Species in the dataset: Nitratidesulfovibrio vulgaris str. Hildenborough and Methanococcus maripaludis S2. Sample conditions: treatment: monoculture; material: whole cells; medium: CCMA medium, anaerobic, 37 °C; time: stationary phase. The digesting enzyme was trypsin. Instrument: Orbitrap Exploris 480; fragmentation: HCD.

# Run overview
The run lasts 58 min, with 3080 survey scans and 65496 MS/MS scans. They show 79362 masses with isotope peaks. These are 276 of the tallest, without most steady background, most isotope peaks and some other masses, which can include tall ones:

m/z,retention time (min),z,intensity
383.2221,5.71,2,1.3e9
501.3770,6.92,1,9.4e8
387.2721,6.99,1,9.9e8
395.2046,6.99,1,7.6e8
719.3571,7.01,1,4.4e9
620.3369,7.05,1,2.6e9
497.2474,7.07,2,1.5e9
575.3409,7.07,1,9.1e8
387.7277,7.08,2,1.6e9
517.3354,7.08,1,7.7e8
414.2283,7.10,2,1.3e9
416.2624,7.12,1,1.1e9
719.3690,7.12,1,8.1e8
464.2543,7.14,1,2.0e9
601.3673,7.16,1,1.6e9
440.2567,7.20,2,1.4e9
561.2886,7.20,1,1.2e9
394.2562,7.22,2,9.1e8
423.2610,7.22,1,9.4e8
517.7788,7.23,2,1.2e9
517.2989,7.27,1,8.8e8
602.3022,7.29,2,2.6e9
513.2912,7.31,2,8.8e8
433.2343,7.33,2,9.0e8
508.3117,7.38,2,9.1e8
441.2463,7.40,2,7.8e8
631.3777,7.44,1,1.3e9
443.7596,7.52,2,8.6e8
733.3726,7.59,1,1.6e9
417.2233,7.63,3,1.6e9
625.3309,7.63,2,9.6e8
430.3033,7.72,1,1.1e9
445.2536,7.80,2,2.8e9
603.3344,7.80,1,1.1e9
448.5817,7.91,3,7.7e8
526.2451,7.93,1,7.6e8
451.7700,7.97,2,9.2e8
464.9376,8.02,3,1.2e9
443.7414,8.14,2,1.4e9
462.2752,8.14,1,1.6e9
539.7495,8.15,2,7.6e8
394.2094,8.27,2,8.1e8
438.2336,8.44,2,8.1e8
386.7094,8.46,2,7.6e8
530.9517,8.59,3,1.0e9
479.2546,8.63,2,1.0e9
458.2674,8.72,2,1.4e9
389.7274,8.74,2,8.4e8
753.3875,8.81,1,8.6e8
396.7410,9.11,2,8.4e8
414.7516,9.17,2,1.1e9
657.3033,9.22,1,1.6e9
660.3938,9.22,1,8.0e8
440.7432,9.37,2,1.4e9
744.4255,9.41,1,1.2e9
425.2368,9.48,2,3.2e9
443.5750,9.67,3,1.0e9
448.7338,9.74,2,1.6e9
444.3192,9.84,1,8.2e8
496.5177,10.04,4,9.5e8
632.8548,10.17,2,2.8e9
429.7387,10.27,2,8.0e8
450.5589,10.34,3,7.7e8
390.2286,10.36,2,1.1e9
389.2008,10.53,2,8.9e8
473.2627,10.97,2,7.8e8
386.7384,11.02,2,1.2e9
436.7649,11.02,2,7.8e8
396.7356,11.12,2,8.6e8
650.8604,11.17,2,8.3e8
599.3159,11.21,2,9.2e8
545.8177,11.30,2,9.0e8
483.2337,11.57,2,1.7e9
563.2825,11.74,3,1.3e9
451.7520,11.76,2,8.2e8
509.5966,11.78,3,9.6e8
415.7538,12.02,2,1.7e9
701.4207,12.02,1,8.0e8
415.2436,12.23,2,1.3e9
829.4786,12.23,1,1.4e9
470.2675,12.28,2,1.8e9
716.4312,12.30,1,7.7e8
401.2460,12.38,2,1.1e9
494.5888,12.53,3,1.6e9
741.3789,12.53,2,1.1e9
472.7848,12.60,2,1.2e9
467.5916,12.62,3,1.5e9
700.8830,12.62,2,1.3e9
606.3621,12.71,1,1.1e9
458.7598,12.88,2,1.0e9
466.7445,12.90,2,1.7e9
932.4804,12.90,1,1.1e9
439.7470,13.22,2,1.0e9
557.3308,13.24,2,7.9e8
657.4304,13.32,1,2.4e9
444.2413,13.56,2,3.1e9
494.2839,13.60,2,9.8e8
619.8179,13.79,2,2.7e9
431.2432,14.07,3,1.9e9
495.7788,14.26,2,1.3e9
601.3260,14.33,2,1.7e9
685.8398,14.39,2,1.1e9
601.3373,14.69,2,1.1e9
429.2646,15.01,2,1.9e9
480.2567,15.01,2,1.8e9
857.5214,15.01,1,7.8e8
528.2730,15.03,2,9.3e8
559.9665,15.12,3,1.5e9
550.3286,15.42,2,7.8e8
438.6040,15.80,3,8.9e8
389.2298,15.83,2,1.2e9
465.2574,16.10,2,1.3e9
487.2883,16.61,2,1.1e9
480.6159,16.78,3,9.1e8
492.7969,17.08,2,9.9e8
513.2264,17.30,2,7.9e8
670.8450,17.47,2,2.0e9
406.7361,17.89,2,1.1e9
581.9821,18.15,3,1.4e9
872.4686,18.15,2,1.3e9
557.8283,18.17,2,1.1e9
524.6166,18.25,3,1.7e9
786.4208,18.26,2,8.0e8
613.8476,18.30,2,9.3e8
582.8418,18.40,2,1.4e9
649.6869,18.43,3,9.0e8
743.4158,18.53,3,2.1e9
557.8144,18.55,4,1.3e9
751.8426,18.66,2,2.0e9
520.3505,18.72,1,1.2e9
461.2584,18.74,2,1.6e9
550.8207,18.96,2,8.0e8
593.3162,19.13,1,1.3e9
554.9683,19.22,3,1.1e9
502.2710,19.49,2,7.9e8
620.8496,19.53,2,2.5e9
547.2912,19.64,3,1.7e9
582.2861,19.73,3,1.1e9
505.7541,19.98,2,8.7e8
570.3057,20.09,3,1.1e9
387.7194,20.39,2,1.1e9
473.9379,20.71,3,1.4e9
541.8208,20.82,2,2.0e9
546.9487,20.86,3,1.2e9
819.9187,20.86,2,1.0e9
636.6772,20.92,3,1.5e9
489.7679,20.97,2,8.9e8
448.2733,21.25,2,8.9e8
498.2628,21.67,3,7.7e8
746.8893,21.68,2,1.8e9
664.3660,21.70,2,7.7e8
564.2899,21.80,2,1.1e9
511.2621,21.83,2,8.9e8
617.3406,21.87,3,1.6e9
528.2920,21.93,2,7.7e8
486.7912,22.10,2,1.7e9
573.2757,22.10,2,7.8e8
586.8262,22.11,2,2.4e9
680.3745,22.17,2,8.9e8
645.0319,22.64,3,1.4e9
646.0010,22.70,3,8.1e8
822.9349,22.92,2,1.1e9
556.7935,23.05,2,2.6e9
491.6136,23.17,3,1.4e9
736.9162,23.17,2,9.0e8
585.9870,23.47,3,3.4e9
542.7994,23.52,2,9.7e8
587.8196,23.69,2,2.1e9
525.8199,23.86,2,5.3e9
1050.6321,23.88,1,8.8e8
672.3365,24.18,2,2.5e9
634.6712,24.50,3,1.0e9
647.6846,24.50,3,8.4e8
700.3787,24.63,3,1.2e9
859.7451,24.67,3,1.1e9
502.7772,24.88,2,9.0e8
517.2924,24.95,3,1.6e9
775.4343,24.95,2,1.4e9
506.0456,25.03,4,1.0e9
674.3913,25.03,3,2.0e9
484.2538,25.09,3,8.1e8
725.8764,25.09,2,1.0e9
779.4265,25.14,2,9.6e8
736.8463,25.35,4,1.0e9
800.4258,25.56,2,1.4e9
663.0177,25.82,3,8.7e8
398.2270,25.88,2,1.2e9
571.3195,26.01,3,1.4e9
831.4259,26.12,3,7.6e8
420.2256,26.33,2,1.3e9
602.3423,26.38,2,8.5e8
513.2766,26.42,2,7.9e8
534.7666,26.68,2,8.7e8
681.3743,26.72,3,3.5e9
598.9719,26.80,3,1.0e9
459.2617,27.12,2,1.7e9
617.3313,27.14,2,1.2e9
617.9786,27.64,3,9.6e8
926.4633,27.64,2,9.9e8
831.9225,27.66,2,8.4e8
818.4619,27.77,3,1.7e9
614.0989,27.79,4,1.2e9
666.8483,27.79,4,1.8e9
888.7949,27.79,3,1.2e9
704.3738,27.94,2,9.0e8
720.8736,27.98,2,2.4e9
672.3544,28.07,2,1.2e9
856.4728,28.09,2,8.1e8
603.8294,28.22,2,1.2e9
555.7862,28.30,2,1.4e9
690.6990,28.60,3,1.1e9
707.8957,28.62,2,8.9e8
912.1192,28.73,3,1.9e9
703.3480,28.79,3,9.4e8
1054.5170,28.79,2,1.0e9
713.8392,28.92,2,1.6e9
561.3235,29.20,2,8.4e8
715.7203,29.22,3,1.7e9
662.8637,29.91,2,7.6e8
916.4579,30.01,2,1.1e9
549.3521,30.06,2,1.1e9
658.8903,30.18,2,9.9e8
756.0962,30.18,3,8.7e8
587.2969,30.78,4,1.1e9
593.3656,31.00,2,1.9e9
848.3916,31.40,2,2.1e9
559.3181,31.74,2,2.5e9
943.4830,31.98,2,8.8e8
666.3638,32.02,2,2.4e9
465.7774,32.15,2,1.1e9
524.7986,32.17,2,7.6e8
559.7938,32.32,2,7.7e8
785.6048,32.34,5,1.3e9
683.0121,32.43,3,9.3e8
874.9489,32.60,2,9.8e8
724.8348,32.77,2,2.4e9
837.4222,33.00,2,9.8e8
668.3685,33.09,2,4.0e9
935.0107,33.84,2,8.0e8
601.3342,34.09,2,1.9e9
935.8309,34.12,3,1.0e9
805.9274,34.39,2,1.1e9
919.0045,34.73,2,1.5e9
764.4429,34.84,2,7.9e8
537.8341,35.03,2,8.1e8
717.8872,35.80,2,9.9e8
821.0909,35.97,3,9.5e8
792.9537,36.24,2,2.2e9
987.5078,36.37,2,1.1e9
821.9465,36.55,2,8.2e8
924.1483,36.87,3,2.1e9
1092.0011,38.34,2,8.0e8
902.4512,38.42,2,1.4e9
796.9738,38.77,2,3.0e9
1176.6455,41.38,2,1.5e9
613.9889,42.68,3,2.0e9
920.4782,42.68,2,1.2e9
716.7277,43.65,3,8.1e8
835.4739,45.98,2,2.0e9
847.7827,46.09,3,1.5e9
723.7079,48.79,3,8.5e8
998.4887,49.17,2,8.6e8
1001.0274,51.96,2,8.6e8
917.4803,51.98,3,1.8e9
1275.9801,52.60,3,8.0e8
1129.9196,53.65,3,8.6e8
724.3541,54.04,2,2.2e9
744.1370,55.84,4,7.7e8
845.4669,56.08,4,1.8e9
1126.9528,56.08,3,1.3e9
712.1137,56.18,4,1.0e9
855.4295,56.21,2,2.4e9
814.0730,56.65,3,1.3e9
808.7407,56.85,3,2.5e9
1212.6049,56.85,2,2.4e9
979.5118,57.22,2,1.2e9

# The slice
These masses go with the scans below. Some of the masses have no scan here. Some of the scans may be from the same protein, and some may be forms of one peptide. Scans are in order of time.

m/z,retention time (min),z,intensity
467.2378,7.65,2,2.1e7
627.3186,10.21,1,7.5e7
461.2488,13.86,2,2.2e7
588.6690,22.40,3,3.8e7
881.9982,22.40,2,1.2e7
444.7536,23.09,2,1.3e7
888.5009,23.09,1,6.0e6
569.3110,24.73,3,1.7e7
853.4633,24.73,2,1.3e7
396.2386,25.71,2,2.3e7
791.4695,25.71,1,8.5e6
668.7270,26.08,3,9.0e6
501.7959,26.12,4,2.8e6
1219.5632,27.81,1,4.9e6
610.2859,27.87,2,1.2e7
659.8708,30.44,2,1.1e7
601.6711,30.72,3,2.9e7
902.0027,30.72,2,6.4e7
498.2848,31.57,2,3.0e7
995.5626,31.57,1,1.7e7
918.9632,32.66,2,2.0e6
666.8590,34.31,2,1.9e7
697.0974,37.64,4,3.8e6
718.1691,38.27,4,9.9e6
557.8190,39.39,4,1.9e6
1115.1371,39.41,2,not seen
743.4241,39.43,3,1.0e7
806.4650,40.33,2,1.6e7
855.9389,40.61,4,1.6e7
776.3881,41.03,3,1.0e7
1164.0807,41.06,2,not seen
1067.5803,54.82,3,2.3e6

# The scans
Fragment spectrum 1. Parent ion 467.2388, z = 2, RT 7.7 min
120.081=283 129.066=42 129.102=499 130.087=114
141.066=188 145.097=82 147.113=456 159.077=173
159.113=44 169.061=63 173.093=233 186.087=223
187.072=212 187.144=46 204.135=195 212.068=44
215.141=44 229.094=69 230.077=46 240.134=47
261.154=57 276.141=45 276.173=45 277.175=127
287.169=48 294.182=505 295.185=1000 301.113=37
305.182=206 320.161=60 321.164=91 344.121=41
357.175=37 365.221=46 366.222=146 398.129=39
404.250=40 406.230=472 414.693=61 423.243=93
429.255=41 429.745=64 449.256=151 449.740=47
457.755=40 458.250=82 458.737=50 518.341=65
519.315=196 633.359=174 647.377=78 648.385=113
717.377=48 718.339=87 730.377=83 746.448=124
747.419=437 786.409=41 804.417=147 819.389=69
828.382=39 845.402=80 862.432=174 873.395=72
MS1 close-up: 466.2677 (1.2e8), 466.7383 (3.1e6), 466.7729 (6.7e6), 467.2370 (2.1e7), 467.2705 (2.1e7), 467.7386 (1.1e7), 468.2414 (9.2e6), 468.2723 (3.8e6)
Marked peaks:
mz,ion
147.113,y1
204.135,y2
305.182,y3
406.230,y4
519.315,y5
633.359,y6
862.432,y8
187.072,b2
301.113,b3
129.102,y1-H2O
130.087,y1-NH3
287.169,y3-H2O
730.377,y7-NH3
845.402,y8-NH3
169.061,b2-H2O
398.129,b4-NH3
159.077,a2
344.121,internal-DNN
Proposed sequence: ADNNITTGK
Estimated confidence: 99%
Source protein: CTP synthase (pyrG, Q6LYU4)

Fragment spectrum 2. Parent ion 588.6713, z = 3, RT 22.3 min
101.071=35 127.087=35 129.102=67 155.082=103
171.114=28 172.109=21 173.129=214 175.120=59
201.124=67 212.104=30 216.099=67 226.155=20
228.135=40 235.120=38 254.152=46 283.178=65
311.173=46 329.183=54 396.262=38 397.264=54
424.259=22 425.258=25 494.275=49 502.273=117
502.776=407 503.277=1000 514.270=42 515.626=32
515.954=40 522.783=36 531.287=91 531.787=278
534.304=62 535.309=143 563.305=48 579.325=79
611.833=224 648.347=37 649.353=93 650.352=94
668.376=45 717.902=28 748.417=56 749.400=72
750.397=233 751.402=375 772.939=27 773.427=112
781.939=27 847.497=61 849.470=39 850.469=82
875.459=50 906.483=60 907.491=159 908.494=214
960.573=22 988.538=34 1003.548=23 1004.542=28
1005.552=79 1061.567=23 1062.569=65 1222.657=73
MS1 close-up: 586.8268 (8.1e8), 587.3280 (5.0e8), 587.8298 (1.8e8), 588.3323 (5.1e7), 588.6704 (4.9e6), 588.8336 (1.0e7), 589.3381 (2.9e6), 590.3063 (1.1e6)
Marked peaks:
mz,ion
175.120,y1
875.459,y7
988.538,y8
563.305,y9 2+
1222.657,y10
611.833,y10 2+
668.376,y11 2+
781.939,y13 2+
201.124,b2
329.183,b3
772.939,y13-H2O 2+
773.427,y13-NH3 2+
311.173,b3-H2O
173.129,a2
101.071,imm Q
Proposed sequence: TVQVIPHITNEIKDR as its M+1 isotope
Estimated confidence: 99%
Source protein: CTP synthase (pyrG, Q6LYU4)

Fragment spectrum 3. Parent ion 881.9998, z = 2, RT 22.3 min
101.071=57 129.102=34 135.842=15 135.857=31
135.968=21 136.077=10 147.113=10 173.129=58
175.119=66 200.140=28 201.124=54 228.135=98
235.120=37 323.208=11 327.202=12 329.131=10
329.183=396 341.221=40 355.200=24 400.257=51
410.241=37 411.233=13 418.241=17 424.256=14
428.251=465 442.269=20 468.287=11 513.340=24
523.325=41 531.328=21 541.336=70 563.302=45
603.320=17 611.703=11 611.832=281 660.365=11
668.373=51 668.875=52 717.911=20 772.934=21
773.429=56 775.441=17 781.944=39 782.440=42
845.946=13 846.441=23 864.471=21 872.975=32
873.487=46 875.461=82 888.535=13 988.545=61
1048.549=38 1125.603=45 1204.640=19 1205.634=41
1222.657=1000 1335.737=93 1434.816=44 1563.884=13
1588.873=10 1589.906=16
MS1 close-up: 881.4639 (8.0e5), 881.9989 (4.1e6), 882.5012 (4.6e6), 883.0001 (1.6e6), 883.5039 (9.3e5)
Marked peaks:
mz,ion
175.119,y1
418.241,y3
531.328,y4
660.365,y5
875.461,y7
988.545,y8
1125.603,y9
563.302,y9 2+
1222.657,y10
611.832,y10 2+
1335.737,y11
668.373,y11 2+
1434.816,y12
717.911,y12 2+
781.944,y13 2+
201.124,b2
329.183,b3
428.251,b4
541.336,b5
775.441,b7
888.535,b8
1588.873,b14
1204.640,y10-H2O
1205.634,y10-NH3
603.320,y10-NH3 2+
772.934,y13-H2O 2+
773.429,y13-NH3 2+
410.241,b4-H2O
523.325,b5-H2O
173.129,a2
400.257,a4
513.340,a5
873.487,prec-NH3 2+
200.140,internal-VQ-CO
228.135,internal-VQ
235.120,internal-PH
327.202,internal-VQV
341.221,internal-QVI
101.071,imm Q
668.875,y11 2+ iso1
782.440,y13 2+ iso1
Proposed sequence: TVQVIPHITNEIKDR
Estimated confidence: 99%
Source protein: CTP synthase (pyrG, Q6LYU4)

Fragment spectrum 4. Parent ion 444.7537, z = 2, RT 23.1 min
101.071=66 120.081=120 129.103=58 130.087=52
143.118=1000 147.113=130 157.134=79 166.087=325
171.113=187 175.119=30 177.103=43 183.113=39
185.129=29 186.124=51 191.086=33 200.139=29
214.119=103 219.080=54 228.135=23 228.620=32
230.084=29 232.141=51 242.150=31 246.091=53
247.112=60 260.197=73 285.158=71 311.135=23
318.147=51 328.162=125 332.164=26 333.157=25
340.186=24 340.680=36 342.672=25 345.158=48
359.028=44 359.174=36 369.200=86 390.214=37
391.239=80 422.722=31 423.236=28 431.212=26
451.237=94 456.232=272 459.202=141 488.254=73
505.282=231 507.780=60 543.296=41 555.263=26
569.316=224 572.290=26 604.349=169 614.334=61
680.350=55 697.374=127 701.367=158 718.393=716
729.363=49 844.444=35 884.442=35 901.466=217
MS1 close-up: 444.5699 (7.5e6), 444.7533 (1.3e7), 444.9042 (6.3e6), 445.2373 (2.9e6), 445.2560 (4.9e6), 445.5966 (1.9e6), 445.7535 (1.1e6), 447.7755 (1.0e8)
Marked peaks:
mz,ion
147.113,y1
260.197,y2
391.239,y3
505.282,y4
604.349,y5
718.393,y6
171.113,b2
285.158,b3
129.103,y1-H2O
130.087,y1-NH3
488.254,y4-NH3
701.367,y6-NH3
143.118,a2
186.124,internal-NV-CO
200.139,internal-LN-CO
214.119,internal-NV
228.135,internal-LN
246.091,internal-NM
328.162,internal-NVN
345.158,internal-VNM
359.174,internal-NMI
459.202,internal-NVNM
Proposed sequence: GLNVNMIK
Estimated confidence: 99%
Source protein: CTP synthase (pyrG, Q6LYU4)
Apparently also in the isolation window: VM[+15.9949]ALGFQLSHGR, 3+, precursor 444.57. Ions: y1 175.119, y2 232.141, b2 247.112, b3 318.147, y3 369.200, y4 456.232, y5 569.316, y6 697.374, y7 844.444, y8 901.466

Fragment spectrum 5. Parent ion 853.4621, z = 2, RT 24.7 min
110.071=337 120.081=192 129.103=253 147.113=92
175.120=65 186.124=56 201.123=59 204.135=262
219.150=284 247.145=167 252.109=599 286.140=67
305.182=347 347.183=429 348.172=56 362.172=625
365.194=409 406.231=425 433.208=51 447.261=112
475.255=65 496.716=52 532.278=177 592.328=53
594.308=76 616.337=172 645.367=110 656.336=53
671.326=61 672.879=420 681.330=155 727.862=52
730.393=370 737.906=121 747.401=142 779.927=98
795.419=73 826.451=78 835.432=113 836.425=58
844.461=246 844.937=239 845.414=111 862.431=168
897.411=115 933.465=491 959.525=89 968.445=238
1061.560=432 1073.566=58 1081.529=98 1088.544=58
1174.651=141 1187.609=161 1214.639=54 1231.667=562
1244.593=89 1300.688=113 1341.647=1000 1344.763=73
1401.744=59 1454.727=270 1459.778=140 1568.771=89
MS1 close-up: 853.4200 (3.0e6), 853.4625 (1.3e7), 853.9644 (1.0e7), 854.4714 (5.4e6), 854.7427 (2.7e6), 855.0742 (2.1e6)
Relative to scan 1, this peptide measures about 772.45 Da heavier. The peaks in common include scan 1's y1, y2, y3, y4 and y8. Shifted by that mass: that scan's b2 to 959.525 (b9 here), b3 to 1073.566 (b10 here).
Marked peaks:
mz,ion
147.113,y1
204.135,y2
305.182,y3
406.231,y4
747.401,y7
862.431,y8
933.465,y9
1061.560,y10
1174.651,y11
1231.667,y12
616.337,y12 2+
672.879,y13 2+
1459.778,y14
730.393,y14 2+
779.927,y15 2+
247.145,b2
362.172,b3
475.255,b4
532.278,b5
645.367,b6
959.525,b9
1073.566,b10
1187.609,b11
594.308,b11 2+
1300.688,b12
1401.744,b13
129.103,y1-H2O
186.124,y2-H2O
1214.639,y12-NH3
219.150,a2
447.261,a4
844.461,prec-H2O 2+
286.140,internal-DIG
120.081,imm F
Proposed sequence: FVDIGLKADNNITTGK
Estimated confidence: 99%
Source protein: CTP synthase (pyrG, Q6LYU4)
Apparently also in the isolation window: HNLPYIATDSTFGNR, 2+, precursor 853.42. Ions: y1 175.120, b2 252.109, b3 365.194, y6 681.330, y8 897.411, y9 968.445, y10 1081.529, y11 1244.593, y12 1341.647, y13 1454.727, y14 1568.771

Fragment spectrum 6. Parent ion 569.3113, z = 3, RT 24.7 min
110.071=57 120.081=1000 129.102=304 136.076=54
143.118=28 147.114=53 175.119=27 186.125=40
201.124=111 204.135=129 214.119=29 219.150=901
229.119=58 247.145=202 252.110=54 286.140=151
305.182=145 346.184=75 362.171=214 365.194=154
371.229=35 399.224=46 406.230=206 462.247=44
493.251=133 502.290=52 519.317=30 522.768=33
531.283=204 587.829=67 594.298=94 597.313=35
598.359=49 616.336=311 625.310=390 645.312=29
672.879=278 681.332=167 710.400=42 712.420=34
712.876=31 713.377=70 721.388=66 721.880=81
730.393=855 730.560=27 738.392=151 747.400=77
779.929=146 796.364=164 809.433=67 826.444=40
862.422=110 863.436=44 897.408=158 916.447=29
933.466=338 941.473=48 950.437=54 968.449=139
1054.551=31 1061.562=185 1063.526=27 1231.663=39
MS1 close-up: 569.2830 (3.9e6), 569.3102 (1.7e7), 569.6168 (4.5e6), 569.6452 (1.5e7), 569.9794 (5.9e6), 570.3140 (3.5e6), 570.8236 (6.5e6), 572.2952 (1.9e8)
Same neutral mass as scan 5, at another charge and at about the same time. Shared peaks include scan 5's y8, y9, y10, y12, y12 2+, y13 2+, y14 2+ and y15 2+.
Marked peaks:
mz,ion
147.114,y1
204.135,y2
305.182,y3
406.230,y4
519.317,y5
747.400,y7
862.422,y8
933.466,y9
1061.562,y10
531.283,y10 2+
587.829,y11 2+
1231.663,y12
616.336,y12 2+
672.879,y13 2+
730.393,y14 2+
779.929,y15 2+
247.145,b2
362.171,b3
129.102,y1-H2O
186.125,y2-H2O
502.290,y5-NH3
916.447,y9-NH3
522.768,y10-NH3 2+
721.388,y14-H2O 2+
721.880,y14-NH3 2+
219.150,a2
201.124,internal-DI-CO
229.119,internal-DI
286.140,internal-DIG
399.224,internal-DIGL
120.081,imm F
Proposed sequence: FVDIGLKADNNITTGK
Estimated confidence: 99%
Source protein: CTP synthase (pyrG, Q6LYU4)
Apparently also in the isolation window: HNLPYIATDSTFGNR, 3+, precursor 569.28. Ions: y1 175.119, b2 252.110, y3 346.184, b3 365.194, b4 462.247, y4 493.251, y5 594.298, b5 625.310, y6 681.332, b6 738.392, y7 796.364, b7 809.433, y8 897.408, y9 968.449

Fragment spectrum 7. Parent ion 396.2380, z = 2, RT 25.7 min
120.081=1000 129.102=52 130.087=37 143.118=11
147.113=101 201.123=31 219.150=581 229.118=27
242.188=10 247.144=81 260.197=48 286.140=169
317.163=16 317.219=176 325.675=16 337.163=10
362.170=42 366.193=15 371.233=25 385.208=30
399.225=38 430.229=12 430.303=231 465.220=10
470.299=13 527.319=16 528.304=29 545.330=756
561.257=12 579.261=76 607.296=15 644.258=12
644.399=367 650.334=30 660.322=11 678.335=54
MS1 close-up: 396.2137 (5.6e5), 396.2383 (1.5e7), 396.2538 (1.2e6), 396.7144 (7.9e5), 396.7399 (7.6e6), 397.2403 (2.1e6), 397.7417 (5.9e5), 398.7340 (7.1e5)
Compared with scan 5, this peptide measures about 914.45 Da lighter. Shared peaks include scan 5's b2, b3 and y1. Moved by the same mass: that scan's y11 to 260.197 (y2 here), y12 to 317.219 (y3 here), y14 to 545.330 (y5 here).
Marked peaks:
mz,ion
147.113,y1
260.197,y2
317.219,y3
430.303,y4
545.330,y5
644.399,y6
247.144,b2
362.170,b3
129.102,y1-H2O
130.087,y1-NH3
242.188,y2-H2O
527.319,y5-H2O
528.304,y5-NH3
219.150,a2
201.123,internal-DI-CO
229.118,internal-DI
286.140,internal-DIG
385.208,internal-VDIG
399.225,internal-DIGL
120.081,imm F
Proposed sequence: FVDIGLK
Estimated confidence: 99%
Source protein: CTP synthase (pyrG, Q6LYU4)

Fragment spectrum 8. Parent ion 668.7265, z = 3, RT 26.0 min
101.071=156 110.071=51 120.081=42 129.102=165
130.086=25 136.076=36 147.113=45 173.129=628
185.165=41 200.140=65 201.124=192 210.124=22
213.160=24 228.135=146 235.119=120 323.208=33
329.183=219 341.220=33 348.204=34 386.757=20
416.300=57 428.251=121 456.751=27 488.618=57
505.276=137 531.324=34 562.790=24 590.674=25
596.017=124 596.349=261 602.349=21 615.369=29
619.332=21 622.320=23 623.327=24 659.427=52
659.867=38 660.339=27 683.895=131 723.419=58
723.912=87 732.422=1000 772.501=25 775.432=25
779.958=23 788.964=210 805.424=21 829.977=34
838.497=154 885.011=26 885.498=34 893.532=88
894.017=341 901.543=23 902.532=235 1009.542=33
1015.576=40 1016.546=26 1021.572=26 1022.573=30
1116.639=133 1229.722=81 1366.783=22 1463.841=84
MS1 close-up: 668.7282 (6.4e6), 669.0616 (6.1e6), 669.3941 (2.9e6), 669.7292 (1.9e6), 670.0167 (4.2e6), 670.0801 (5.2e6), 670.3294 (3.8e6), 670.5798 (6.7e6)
Against scan 3, the neutral mass is about 241.17 Da heavier. Shared peaks include scan 3's b2, b3 and b4. Moved by the same mass: that scan's y1 to 416.300 (y3 here), y3 to 659.427 (y5 here), y4 to 772.501 (y6 here), y5 to 901.543 (y7 here), y7 to 1116.639 (y9 here).
Marked peaks:
mz,ion
147.113,y1
416.300,y3
531.324,y4
659.427,y5
772.501,y6
386.757,y6 2+
901.543,y7
1116.639,y9
1229.722,y10
615.369,y10 2+
1366.783,y11
683.895,y11 2+
1463.841,y12
732.422,y12 2+
788.964,y13 2+
838.497,y14 2+
902.532,y15 2+
201.124,b2
329.183,b3
428.251,b4
129.102,y1-H2O
130.086,y1-NH3
200.140,y3-NH3 2+
723.419,y12-H2O 2+
723.912,y12-NH3 2+
779.958,y13-H2O 2+
829.977,y14-NH3 2+
893.532,y15-H2O 2+
894.017,y15-NH3 2+
173.129,a2
185.165,internal-VI-CO
213.160,internal-VI
228.135,internal-VQ
235.119,internal-PH
341.220,internal-QVI
348.204,internal-IPH
101.071,imm Q
110.071,imm H
Proposed sequence: TVQVIPHITNEIKDRIK
Estimated confidence: 99%
Source protein: CTP synthase (pyrG, Q6LYU4)

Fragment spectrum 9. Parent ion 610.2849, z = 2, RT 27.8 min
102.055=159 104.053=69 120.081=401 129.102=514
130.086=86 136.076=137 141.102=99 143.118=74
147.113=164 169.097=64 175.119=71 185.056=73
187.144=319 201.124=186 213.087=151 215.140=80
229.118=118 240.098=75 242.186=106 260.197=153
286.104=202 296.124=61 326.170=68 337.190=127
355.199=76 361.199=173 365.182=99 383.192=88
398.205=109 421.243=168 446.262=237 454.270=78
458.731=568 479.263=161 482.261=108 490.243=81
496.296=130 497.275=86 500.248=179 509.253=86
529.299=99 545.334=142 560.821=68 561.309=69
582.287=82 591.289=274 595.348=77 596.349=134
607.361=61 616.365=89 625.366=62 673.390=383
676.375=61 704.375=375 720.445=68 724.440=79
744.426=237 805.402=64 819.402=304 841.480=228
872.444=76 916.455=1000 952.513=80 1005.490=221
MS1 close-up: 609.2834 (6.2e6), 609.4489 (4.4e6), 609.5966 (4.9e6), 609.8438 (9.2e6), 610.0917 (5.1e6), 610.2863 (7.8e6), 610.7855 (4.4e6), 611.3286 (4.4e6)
Marked peaks:
mz,ion
175.119,y1
361.199,y2
490.243,y3
591.289,y4
704.375,y5
819.402,y6
916.455,y7
458.731,y7 2+
509.253,y8 2+
500.248,y8-H2O 2+
185.056,b2-H2O
286.104,b3-H2O
326.170,internal-PDL
102.055,imm E
Proposed sequence: DSTPDLTEWR
Estimated confidence: 99%
Source protein: CTP synthase (pyrG, Q6LYU4)

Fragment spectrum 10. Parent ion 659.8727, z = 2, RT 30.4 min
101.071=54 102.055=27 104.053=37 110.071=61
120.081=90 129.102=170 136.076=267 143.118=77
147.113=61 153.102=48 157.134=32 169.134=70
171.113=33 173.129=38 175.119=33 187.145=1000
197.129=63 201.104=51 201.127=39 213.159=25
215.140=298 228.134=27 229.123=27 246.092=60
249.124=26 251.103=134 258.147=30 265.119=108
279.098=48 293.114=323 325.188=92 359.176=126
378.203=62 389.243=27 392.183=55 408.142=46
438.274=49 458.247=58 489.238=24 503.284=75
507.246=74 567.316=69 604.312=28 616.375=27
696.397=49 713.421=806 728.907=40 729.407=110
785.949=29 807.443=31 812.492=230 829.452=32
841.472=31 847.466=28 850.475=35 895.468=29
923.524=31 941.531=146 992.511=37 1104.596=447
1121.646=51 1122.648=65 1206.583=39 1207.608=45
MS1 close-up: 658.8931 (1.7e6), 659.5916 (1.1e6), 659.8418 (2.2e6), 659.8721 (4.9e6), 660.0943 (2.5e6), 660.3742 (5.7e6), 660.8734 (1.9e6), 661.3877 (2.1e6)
Marked peaks:
mz,ion
147.113,y1
389.243,y3
503.284,y4
616.375,y5
713.421,y6
812.492,y7
941.531,y8
1104.596,y9
215.140,b2
378.203,b3
507.246,b4
129.102,y1-H2O
258.147,y2-H2O
696.397,y6-NH3
923.524,y8-H2O
197.129,b2-H2O
489.238,b4-H2O
187.145,a2
228.134,internal-LN
265.119,internal-YE-CO
293.114,internal-YE
325.188,internal-PLN
392.183,internal-YEV
438.274,internal-PLNL
567.316,internal-PLNLE
102.055,imm E
136.076,imm Y
Proposed sequence: TIYEVPLNLEK
Estimated confidence: 99%
Source protein: CTP synthase (pyrG, Q6LYU4)

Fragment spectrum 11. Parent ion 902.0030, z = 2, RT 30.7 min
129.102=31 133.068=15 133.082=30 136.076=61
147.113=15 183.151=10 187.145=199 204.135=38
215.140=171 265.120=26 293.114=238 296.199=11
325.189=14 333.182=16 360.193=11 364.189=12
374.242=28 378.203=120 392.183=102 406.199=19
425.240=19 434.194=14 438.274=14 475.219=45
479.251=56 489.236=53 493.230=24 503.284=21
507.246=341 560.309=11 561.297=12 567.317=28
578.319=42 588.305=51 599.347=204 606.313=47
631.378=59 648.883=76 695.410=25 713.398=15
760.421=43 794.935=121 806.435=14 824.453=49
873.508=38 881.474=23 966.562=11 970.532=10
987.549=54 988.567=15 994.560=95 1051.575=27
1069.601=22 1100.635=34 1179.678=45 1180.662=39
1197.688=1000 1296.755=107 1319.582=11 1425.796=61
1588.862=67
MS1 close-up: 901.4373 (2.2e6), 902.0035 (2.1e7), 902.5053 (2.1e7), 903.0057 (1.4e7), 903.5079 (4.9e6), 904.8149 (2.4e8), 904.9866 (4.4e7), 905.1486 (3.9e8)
Marked peaks:
mz,ion
147.113,y1
204.135,y2
374.242,y4
503.284,y5
631.378,y6
760.421,y7
873.508,y8
987.549,y9
1100.635,y10
1197.688,y11
599.347,y11 2+
1296.755,y12
648.883,y12 2+
1425.796,y13
713.398,y13 2+
1588.862,y14
794.935,y14 2+
215.140,b2
378.203,b3
507.246,b4
606.313,b5
129.102,y1-H2O
970.532,y9-NH3
1179.678,y11-H2O
1180.662,y11-NH3
360.193,b3-H2O
489.236,b4-H2O
588.305,b5-H2O
187.145,a2
479.251,a4
578.319,a5
265.120,internal-YE-CO
293.114,internal-YE
325.189,internal-PLN
392.183,internal-YEV
406.199,internal-IYE
438.274,internal-PLNL
567.317,internal-PLNLE
695.410,internal-PLNLEK
136.076,imm Y
Proposed sequence: TIYEVPLNLEKEGLGK
Estimated confidence: 50%
Lower-ranked matches: TIYEVPLNLEKEGIGK - 50%
Source protein: CTP synthase (pyrG, Q6LYU4)

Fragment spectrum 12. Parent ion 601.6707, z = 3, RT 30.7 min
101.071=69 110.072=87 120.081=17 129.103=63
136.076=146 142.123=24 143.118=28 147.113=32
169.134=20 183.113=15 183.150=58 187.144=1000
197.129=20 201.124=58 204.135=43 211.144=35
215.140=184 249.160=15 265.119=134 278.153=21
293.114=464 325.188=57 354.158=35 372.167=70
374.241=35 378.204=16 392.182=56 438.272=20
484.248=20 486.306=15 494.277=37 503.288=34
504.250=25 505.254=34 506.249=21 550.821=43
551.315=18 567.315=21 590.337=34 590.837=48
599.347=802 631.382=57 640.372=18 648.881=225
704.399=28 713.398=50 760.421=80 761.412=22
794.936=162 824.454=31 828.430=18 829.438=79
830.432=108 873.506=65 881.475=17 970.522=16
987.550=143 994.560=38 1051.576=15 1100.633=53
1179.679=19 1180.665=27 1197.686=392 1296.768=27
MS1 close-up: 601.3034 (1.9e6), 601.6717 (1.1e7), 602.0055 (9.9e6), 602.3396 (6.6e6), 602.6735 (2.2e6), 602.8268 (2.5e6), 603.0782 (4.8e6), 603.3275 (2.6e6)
Marked peaks:
mz,ion
147.113,y1
204.135,y2
374.241,y4
503.288,y5
631.382,y6
760.421,y7
873.506,y8
987.550,y9
494.277,y9 2+
1100.633,y10
550.821,y10 2+
1197.686,y11
599.347,y11 2+
648.881,y12 2+
713.398,y13 2+
794.936,y14 2+
215.140,b2
378.204,b3
129.103,y1-H2O
970.522,y9-NH3
1179.679,y11-H2O
1180.665,y11-NH3
590.337,y11-H2O 2+
590.837,y11-NH3 2+
640.372,y12-NH3 2+
704.399,y13-H2O 2+
197.129,b2-H2O
187.144,a2
183.150,internal-PL-CO
211.144,internal-PL
265.119,internal-YE-CO
293.114,internal-YE
325.188,internal-PLN
392.182,internal-YEV
438.272,internal-PLNL
567.315,internal-PLNLE
136.076,imm Y
Proposed sequence: TIYEVPLNLEKEGLGK
Estimated confidence: 50%
Lower-ranked matches: TIYEVPLNLEKEGIGK - 50%
Source protein: CTP synthase (pyrG, Q6LYU4)

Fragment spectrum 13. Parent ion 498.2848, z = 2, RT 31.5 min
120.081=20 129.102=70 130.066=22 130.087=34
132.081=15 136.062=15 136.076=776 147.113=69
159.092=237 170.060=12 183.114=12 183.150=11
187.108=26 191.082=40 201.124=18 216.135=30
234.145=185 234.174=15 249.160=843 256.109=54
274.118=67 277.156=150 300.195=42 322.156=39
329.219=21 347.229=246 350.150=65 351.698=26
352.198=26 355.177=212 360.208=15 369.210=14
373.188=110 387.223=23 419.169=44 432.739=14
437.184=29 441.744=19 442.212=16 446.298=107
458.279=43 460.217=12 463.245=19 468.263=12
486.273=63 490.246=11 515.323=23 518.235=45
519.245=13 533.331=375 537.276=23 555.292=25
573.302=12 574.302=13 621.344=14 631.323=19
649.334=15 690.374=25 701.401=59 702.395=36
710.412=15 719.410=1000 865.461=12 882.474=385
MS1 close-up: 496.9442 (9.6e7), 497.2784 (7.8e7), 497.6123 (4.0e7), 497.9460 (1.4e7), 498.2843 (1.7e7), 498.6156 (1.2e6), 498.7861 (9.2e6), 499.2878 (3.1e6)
Marked peaks:
mz,ion
147.113,y1
234.145,y2
347.229,y3
446.298,y4
533.331,y5
719.410,y6
360.208,y6 2+
882.474,y7
441.744,y7 2+
277.156,b2
649.334,b5
129.102,y1-H2O
130.087,y1-NH3
216.135,y2-H2O
329.219,y3-H2O
515.323,y5-H2O
701.401,y6-H2O
351.698,y6-NH3 2+
432.739,y7-H2O 2+
631.323,b5-H2O
249.160,a2
621.344,a5
183.114,internal-LS-H2O
187.108,internal-SV
201.124,internal-LS
256.109,internal-WS-H2O
274.118,internal-WS
300.195,internal-SVL
322.156,internal-YW-CO
350.150,internal-YW
355.177,internal-WSV-H2O
373.188,internal-WSV
387.223,internal-SVLS
419.169,internal-YWS-H2O
437.184,internal-YWS
486.273,internal-WSVL
136.076,imm Y
159.092,imm W
Proposed sequence: IYWSVLSK
Estimated confidence: 99%
Source protein: CTP synthase (pyrG, Q6LYU4)

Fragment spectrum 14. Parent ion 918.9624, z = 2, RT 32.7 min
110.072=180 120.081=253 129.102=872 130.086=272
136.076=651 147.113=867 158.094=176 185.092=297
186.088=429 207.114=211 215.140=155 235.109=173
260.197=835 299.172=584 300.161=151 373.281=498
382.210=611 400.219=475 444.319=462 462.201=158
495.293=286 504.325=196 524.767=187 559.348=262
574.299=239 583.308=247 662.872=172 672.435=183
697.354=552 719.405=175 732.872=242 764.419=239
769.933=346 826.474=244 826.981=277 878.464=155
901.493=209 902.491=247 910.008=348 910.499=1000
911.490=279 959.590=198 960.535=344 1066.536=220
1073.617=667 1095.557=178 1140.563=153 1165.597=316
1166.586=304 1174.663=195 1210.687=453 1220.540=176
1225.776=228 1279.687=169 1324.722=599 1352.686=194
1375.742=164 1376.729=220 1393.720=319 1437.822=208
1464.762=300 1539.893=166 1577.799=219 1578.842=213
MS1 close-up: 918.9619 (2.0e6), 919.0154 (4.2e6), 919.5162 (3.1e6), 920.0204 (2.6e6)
Marked peaks:
mz,ion
147.113,y1
260.197,y2
373.281,y3
504.325,y4
960.535,y8
1073.617,y9
1174.663,y10
1375.742,y12
185.092,b2
462.201,b4
1220.540,b11
129.102,y1-H2O
130.086,y1-NH3
136.076,imm Y
Proposed sequence: PSYNSNTLNNDIMLIK
Estimated confidence: 99%
Source protein: Serine protease 1 (PRSS1, P00760, Bos taurus), a common contaminant

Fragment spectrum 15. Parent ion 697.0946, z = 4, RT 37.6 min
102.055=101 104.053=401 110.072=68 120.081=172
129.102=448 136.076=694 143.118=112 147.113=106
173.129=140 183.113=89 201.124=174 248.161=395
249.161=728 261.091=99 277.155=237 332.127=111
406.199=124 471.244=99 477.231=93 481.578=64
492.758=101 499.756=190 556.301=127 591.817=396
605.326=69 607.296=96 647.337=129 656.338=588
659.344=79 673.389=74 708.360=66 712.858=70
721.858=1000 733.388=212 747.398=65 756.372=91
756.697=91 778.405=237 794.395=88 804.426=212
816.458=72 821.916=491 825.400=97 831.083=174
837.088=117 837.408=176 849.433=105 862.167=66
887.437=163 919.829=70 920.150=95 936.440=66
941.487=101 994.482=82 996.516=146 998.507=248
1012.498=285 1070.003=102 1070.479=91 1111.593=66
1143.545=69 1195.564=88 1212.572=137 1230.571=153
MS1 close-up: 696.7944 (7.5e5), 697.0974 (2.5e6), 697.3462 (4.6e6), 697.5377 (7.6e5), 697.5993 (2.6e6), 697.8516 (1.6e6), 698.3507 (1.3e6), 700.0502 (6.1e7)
Marked peaks:
mz,ion
147.113,y1
248.161,y2
477.231,y4
605.326,y5
733.388,y7
804.426,y8
941.487,y9
471.244,y9 2+
998.507,y10
499.756,y10 2+
1111.593,y11
556.301,y11 2+
591.817,y12 2+
656.338,y13 2+
721.858,y14 2+
481.578,y14 3+
778.405,y15 2+
821.916,y16 2+
887.437,y17 2+
1070.003,y20 2+
756.372,y21 3+
837.088,y23 3+
277.155,b2
406.199,b3
849.433,b7
1012.498,b8
1143.545,b9
1230.571,b10
129.102,y1-H2O
659.344,y6-NH3
647.337,y13-H2O 2+
712.858,y14-H2O 2+
994.482,b8-H2O
1212.572,b10-H2O
249.161,a2
173.129,internal-SI-CO
183.113,internal-SI-H2O
201.124,internal-SI
261.091,internal-ME
332.127,internal-MEA
102.055,imm E
104.053,imm M
110.072,imm H
136.076,imm Y
Proposed sequence: YIELKDSYMSIMEALGHAGAKNDTK
Estimated confidence: 99%
Source protein: CTP synthase (pyrG, Q6LYU4)

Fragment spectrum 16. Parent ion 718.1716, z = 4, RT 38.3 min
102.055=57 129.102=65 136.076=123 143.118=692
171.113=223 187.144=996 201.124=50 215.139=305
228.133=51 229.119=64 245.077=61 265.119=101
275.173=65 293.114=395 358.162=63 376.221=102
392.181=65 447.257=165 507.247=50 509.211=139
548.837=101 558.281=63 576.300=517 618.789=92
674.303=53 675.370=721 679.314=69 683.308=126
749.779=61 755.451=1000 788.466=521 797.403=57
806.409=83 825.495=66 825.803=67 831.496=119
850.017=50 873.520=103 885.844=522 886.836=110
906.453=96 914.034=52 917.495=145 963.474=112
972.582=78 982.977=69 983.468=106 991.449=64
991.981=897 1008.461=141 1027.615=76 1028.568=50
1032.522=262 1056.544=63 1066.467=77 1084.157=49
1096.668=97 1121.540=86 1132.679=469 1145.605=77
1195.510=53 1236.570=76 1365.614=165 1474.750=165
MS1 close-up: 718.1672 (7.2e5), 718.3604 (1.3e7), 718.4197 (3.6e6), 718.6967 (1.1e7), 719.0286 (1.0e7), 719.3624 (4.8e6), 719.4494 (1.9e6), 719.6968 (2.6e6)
Marked peaks:
mz,ion
873.520,y7
972.582,y8
914.034,y16 2+
1027.615,y18 2+
1084.157,y19 2+
1132.679,y20 2+
755.451,y20 3+
788.466,y21 3+
831.496,y22 3+
885.844,y23 3+
215.139,b2
507.247,b4
187.144,a2
392.181,internal-YEV
102.055,imm E
136.076,imm Y
Proposed sequence: TIYEVPLNLEKEGLGKLVTEKLNLR
Estimated confidence: 90%
Source protein: CTP synthase (pyrG, Q6LYU4)
Apparently also in the isolation window: GLGNAEHPTMLDELVEATGAK, 3+, precursor 718.36. Ions: b2 171.113, b3 228.133, y3 275.173, y4 376.221, y5 447.257, y6 576.300, y7 675.370, b7 679.314, y9 917.495, b10 1008.461, y10 1032.522, b11 1121.540, y11 1145.605, b12 1236.570, b13 1365.614, y14 1474.750

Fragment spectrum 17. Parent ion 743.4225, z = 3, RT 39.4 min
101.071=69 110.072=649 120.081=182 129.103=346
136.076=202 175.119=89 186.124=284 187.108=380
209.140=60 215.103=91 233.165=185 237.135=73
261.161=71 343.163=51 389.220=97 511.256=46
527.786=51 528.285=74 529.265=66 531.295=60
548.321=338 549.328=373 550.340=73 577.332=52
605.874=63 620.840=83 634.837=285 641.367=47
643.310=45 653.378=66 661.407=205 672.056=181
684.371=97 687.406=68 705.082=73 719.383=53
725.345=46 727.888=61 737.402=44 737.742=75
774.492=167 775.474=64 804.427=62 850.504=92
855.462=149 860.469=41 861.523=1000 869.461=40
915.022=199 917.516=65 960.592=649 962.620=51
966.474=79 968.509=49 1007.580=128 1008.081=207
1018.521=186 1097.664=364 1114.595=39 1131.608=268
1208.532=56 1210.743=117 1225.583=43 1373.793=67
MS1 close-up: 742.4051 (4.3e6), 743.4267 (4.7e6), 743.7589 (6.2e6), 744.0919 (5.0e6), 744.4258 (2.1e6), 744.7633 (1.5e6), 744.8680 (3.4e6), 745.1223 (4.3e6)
Marked peaks:
mz,ion
175.119,y1
548.321,y4
661.407,y5
774.492,y6
861.523,y7
960.592,y8
1097.664,y9
549.328,y9 2+
1210.743,y10
605.874,y10 2+
1373.793,y11
687.406,y11 2+
850.504,y14 2+
915.022,y15 2+
1007.580,y17 2+
672.056,y17 3+
705.082,y18 3+
215.103,b2
529.265,b5
643.310,b6
855.462,b8
1018.521,b9
1131.608,b10
634.837,b11 2+
684.371,b12 2+
727.888,b13 2+
531.295,y4-NH3
511.256,b5-H2O
725.345,b7-NH3
1114.595,b10-NH3
719.383,b13-NH3 2+
187.108,a2
737.742,prec-NH3 3+
186.124,internal-GK
209.140,internal-HV-CO
237.135,internal-HV
343.163,internal-ENV
110.072,imm H
136.076,imm Y
1008.081,y17 2+ iso1
Proposed sequence: DVGKENVLYIHVSLLPYIR
Estimated confidence: 99%
Source protein: CTP synthase (pyrG, Q6LYU4)

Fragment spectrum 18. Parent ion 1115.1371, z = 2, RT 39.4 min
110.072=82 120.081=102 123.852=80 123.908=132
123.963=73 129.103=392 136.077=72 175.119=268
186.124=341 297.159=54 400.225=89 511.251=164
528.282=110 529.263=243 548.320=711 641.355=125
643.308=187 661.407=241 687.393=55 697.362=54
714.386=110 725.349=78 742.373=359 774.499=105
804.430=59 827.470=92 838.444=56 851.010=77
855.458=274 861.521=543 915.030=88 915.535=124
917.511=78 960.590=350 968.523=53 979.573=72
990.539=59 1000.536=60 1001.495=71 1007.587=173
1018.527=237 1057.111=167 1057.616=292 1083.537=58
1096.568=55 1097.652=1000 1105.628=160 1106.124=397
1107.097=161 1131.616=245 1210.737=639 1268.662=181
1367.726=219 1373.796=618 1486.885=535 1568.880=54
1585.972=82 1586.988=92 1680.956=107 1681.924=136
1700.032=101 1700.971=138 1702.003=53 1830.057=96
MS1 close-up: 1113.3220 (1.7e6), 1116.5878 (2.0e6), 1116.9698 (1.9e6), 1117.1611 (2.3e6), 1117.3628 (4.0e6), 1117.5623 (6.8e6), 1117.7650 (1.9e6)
Marked peaks:
mz,ion
175.119,y1
548.320,y4
661.407,y5
774.499,y6
861.521,y7
960.590,y8
1097.652,y9
1210.737,y10
1373.796,y11
687.393,y11 2+
1486.885,y12
1585.972,y13
915.030,y15 2+
1007.587,y17 2+
1057.111,y18 2+
400.225,b4
529.263,b5
643.308,b6
742.373,b7
855.458,b8
1018.527,b9
1131.616,b10
1268.662,b11
1367.726,b12
1680.956,b15
511.251,b5-H2O
725.349,b7-NH3
838.444,b8-NH3
1001.495,b9-NH3
714.386,a7
827.470,a8
1105.628,prec-H2O 2+
1106.124,prec-NH3 2+
186.124,internal-GK
110.072,imm H
136.077,imm Y
915.535,y15 2+ iso1
1057.616,y18 2+ iso1
1586.988,y13 iso1
Proposed sequence: DVGKENVLYIHVSLLPYIR as its M+1 isotope
Estimated confidence: 99%
Source protein: CTP synthase (pyrG, Q6LYU4)

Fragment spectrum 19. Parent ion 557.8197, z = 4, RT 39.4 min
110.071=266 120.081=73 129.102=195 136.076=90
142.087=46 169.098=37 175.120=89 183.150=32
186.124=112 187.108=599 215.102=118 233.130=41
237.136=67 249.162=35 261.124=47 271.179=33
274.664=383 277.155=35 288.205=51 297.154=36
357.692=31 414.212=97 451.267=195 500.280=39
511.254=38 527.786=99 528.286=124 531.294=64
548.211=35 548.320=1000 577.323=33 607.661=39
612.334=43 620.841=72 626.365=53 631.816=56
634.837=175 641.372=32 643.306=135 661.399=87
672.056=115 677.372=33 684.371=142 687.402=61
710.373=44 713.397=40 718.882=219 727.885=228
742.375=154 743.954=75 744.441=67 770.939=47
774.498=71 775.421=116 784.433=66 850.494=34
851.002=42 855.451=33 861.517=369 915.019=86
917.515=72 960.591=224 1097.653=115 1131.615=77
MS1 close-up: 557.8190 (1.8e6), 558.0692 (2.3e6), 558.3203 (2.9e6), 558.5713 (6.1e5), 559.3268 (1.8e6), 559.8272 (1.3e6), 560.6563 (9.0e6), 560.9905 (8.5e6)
The same neutral mass as scan 17, at another charge and at about the same time. Recurring here: that scan's y6, y7, y8, y9, y11 2+, y14 2+, y15 2+ and y17 3+.
Marked peaks:
mz,ion
175.120,y1
288.205,y2
451.267,y3
548.320,y4
274.664,y4 2+
661.399,y5
774.498,y6
861.517,y7
960.591,y8
1097.653,y9
687.402,y11 2+
743.954,y12 2+
850.494,y14 2+
915.019,y15 2+
672.056,y17 3+
215.102,b2
643.306,b6
742.375,b7
855.451,b8
1131.615,b10
634.837,b11 2+
684.371,b12 2+
727.885,b13 2+
784.433,b14 2+
271.179,y2-NH3
531.294,y4-NH3
511.254,b5-H2O
718.882,b13-H2O 2+
775.421,b14-H2O 2+
187.108,a2
186.124,internal-GK
233.130,internal-PY-CO
237.136,internal-HV
249.162,internal-LY-CO
261.124,internal-PY
277.155,internal-LY
414.212,internal-YIH
110.071,imm H
136.076,imm Y
851.002,y14 2+ iso1
Proposed sequence: DVGKENVLYIHVSLLPYIR
Estimated confidence: 99%
Source protein: CTP synthase (pyrG, Q6LYU4)

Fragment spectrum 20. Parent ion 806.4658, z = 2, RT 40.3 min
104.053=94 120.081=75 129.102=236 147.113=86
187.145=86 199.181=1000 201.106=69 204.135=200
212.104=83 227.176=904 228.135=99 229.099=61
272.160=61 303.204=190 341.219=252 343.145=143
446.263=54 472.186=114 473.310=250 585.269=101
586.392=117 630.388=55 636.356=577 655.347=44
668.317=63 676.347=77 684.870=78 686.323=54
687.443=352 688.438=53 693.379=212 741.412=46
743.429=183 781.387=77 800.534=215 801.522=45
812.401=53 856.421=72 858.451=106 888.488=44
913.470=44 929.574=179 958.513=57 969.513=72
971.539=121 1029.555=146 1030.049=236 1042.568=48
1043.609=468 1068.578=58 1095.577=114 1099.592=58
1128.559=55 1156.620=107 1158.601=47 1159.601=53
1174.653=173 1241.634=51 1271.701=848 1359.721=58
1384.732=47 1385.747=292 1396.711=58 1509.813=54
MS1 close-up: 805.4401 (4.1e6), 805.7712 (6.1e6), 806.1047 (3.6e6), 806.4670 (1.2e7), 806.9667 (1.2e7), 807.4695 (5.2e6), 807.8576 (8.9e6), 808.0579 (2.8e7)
Marked peaks:
mz,ion
147.113,y1
204.135,y2
303.204,y3
473.310,y5
586.392,y6
687.443,y7
800.534,y8
929.574,y9
1043.609,y10
1174.653,y11
1271.701,y12
636.356,y12 2+
1385.747,y13
693.379,y13 2+
227.176,b2
341.219,b3
812.401,b7
129.102,y1-H2O
684.870,y13-NH3 2+
741.412,y14-NH3 2+
199.181,a2
212.104,internal-NP
228.135,internal-IN
272.160,internal-TIG
343.145,internal-NPM
472.186,internal-PMNE
585.269,internal-PMNEI
686.323,internal-PMNEIT
104.053,imm M
Proposed sequence: IINPMNEITIGIVGK
Estimated confidence: 99%
Source protein: CTP synthase (pyrG, Q6LYU4)
Apparently also in the isolation window: IIMPTDGSKISIEAAEQAIDLAK, 3+, precursor 805.44. Ions: y4 446.263, y6 630.388, y10 1029.555, y11 1158.601

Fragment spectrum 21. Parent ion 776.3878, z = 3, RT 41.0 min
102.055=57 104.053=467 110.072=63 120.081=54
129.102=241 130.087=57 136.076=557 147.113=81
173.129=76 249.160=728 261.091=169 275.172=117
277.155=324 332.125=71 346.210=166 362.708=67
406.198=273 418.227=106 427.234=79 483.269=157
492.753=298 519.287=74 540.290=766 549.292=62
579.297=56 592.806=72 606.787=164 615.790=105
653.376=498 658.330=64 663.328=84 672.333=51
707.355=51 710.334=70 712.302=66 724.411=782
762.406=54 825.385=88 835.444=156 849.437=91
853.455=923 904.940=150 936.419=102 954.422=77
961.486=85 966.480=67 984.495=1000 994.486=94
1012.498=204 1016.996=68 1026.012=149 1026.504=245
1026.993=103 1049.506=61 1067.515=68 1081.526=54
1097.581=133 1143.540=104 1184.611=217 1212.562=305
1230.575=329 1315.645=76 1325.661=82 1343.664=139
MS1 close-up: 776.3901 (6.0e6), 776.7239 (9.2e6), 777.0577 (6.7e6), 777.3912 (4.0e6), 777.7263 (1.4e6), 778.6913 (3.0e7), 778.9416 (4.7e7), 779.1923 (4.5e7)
Relative to scan 15, the neutral mass is about 458.21 Da lighter. The peaks in common include scan 15's b2, b3, b7, b8, b9, b10 and y1. Moved by the same mass, divided by the ion's charge: scan 15's y8 to 346.210 (y4 here), y9 to 483.269 (y5 here), y10 to 540.290 (y6 here), y11 to 653.376 (y7 here), y12 2+ to 362.708 (y8 2+ here).
Marked peaks:
mz,ion
147.113,y1
275.172,y3
346.210,y4
483.269,y5
540.290,y6
653.376,y7
724.411,y8
362.708,y8 2+
853.455,y9
427.234,y9 2+
984.495,y10
492.753,y10 2+
1097.581,y11
549.292,y11 2+
1184.611,y12
592.806,y12 2+
1315.645,y13
658.330,y13 2+
904.940,y17 2+
961.486,y18 2+
1026.012,y19 2+
277.155,b2
406.198,b3
519.287,b4
762.406,b6
849.437,b7
1012.498,b8
1143.540,b9
1230.575,b10
615.790,b10 2+
1343.664,b11
672.333,b11 2+
1026.993,b18 2+
129.102,y1-H2O
130.087,y1-NH3
835.444,y9-H2O
418.227,y9-H2O 2+
966.480,y10-H2O
1016.996,y19-H2O 2+
994.486,b8-H2O
1212.562,b10-H2O
606.787,b10-H2O 2+
663.328,b11-H2O 2+
249.160,a2
261.091,internal-ME
102.055,imm E
104.053,imm M
110.072,imm H
136.076,imm Y
Proposed sequence: YIELKDSYMSIMEALGHAGAK
Estimated confidence: 99%
Source protein: CTP synthase (pyrG, Q6LYU4)

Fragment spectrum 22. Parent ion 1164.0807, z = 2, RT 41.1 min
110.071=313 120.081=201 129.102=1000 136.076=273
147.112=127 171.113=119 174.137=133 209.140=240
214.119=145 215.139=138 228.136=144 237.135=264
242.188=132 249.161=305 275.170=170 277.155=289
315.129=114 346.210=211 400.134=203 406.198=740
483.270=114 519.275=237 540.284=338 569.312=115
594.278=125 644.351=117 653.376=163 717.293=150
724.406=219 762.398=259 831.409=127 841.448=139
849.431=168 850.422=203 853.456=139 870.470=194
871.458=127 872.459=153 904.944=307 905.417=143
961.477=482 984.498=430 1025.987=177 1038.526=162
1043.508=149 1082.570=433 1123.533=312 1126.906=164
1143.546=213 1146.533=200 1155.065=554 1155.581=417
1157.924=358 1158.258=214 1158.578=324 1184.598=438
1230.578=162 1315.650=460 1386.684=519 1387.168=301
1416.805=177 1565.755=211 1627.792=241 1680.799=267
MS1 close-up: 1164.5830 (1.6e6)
Same neutral mass as scan 21, in a different charge state and at about the same time. The peaks in common include scan 21's y7, y8, y9, y10, y12, y13, y17 2+ and y18 2+.
Marked peaks:
mz,ion
147.112,y1
275.170,y3
346.210,y4
483.270,y5
540.284,y6
653.376,y7
724.406,y8
853.456,y9
984.498,y10
1184.598,y12
1315.650,y13
1565.755,y15
1680.799,y16
904.944,y17 2+
961.477,y18 2+
1025.987,y19 2+
277.155,b2
406.198,b3
519.275,b4
762.398,b6
849.431,b7
1143.546,b9
1230.578,b10
129.102,y1-H2O
831.409,b7-H2O
249.161,a2
1155.065,prec-H2O 2+
1155.581,prec-NH3 2+
171.113,internal-LG
242.188,internal-LK
110.071,imm H
136.076,imm Y
Proposed sequence: YIELKDSYMSIMEALGHAGAK
Estimated confidence: 99%
Source protein: CTP synthase (pyrG, Q6LYU4)

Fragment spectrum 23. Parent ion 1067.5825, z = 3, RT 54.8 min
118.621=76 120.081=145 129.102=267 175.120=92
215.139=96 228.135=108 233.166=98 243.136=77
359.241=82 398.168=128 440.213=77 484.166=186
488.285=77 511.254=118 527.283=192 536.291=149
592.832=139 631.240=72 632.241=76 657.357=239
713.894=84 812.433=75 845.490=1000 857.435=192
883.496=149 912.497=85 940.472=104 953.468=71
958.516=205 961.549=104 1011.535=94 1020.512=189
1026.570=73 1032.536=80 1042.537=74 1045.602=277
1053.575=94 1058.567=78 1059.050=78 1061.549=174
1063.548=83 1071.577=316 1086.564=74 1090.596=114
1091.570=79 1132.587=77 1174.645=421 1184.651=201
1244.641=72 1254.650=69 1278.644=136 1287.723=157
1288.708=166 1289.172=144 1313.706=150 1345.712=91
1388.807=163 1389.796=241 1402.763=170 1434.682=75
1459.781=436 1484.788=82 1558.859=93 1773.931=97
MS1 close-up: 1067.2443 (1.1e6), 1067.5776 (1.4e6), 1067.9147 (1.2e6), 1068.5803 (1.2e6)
Marked peaks:
mz,ion
175.120,y1
359.241,y3
488.285,y4
845.490,y7
1045.602,y9
1174.645,y10
1287.723,y11
1402.763,y12
1459.781,y13
1558.859,y14
1773.931,y17
228.135,b2
857.435,b8
1071.577,b10
536.291,b10 2+
1184.651,b11
592.832,b11 2+
1313.706,b12
657.357,b12 2+
713.894,b13 2+
940.472,b9-H2O
1053.575,b10-H2O
527.283,b10-H2O 2+
812.433,b16-H2O 2+
1061.549,prec-NH3 3+
215.139,internal-IT
243.136,internal-IE
120.081,imm F
Proposed sequence: NLGKESDITIIEIGGTVGDIESLPFLEAIR as its M+1 isotope
Estimated confidence: 99%
Source protein: CTP synthase (pyrG, Q6LYU4)

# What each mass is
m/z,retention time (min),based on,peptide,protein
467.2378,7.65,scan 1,ADNNITTGK,pyrG
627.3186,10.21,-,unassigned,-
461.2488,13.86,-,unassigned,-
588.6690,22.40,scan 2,TVQVIPHITNEIKDR as its M+1 isotope,pyrG
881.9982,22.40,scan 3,TVQVIPHITNEIKDR,pyrG
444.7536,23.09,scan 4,GLNVNMIK,pyrG
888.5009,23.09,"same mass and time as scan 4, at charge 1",GLNVNMIK,pyrG
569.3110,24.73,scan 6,FVDIGLKADNNITTGK,pyrG
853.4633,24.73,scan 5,FVDIGLKADNNITTGK,pyrG
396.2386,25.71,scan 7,FVDIGLK,pyrG
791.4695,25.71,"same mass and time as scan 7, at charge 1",FVDIGLK,pyrG
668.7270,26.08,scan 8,TVQVIPHITNEIKDRIK,pyrG
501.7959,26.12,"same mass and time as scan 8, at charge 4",TVQVIPHITNEIKDRIK,pyrG
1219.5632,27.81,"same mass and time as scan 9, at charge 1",DSTPDLTEWR,pyrG
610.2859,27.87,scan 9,DSTPDLTEWR,pyrG
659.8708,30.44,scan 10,TIYEVPLNLEK,pyrG
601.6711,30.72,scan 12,TIYEVPLNLEKEGLGK (I or L uncertain),pyrG
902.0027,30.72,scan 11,TIYEVPLNLEKEGLGK (I or L uncertain),pyrG
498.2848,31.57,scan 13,IYWSVLSK,pyrG
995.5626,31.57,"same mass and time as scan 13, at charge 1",IYWSVLSK,pyrG
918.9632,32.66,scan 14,PSYNSNTLNNDIMLIK,"PRSS1 of Bos taurus, a contaminant"
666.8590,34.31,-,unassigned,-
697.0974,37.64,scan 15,YIELKDSYMSIMEALGHAGAKNDTK,pyrG
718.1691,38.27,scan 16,TIYEVPLNLEKEGLGKLVTEKLNLR,pyrG
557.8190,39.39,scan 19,DVGKENVLYIHVSLLPYIR,pyrG
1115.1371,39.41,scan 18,DVGKENVLYIHVSLLPYIR as its M+1 isotope,pyrG
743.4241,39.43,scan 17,DVGKENVLYIHVSLLPYIR,pyrG
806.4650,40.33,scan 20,IINPMNEITIGIVGK,pyrG
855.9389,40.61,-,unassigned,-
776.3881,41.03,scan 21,YIELKDSYMSIMEALGHAGAK,pyrG
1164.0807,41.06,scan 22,YIELKDSYMSIMEALGHAGAK,pyrG
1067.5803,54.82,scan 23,NLGKESDITIIEIGGTVGDIESLPFLEAIR as its M+1 isotope,pyrG

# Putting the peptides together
- Scans 1, 2, 3, 4, 5, 6, 7, 8, 9, 10, 11, 12, 13, 15, 16, 17, 18, 19, 20, 21, 22 and 23: 16 peptides of CTP synthase (pyrG, Q6LYU4). These scans cover residues 31-38, 77-100, 110-156, 161-179, 241-275 and 281-320 of its 533 residues.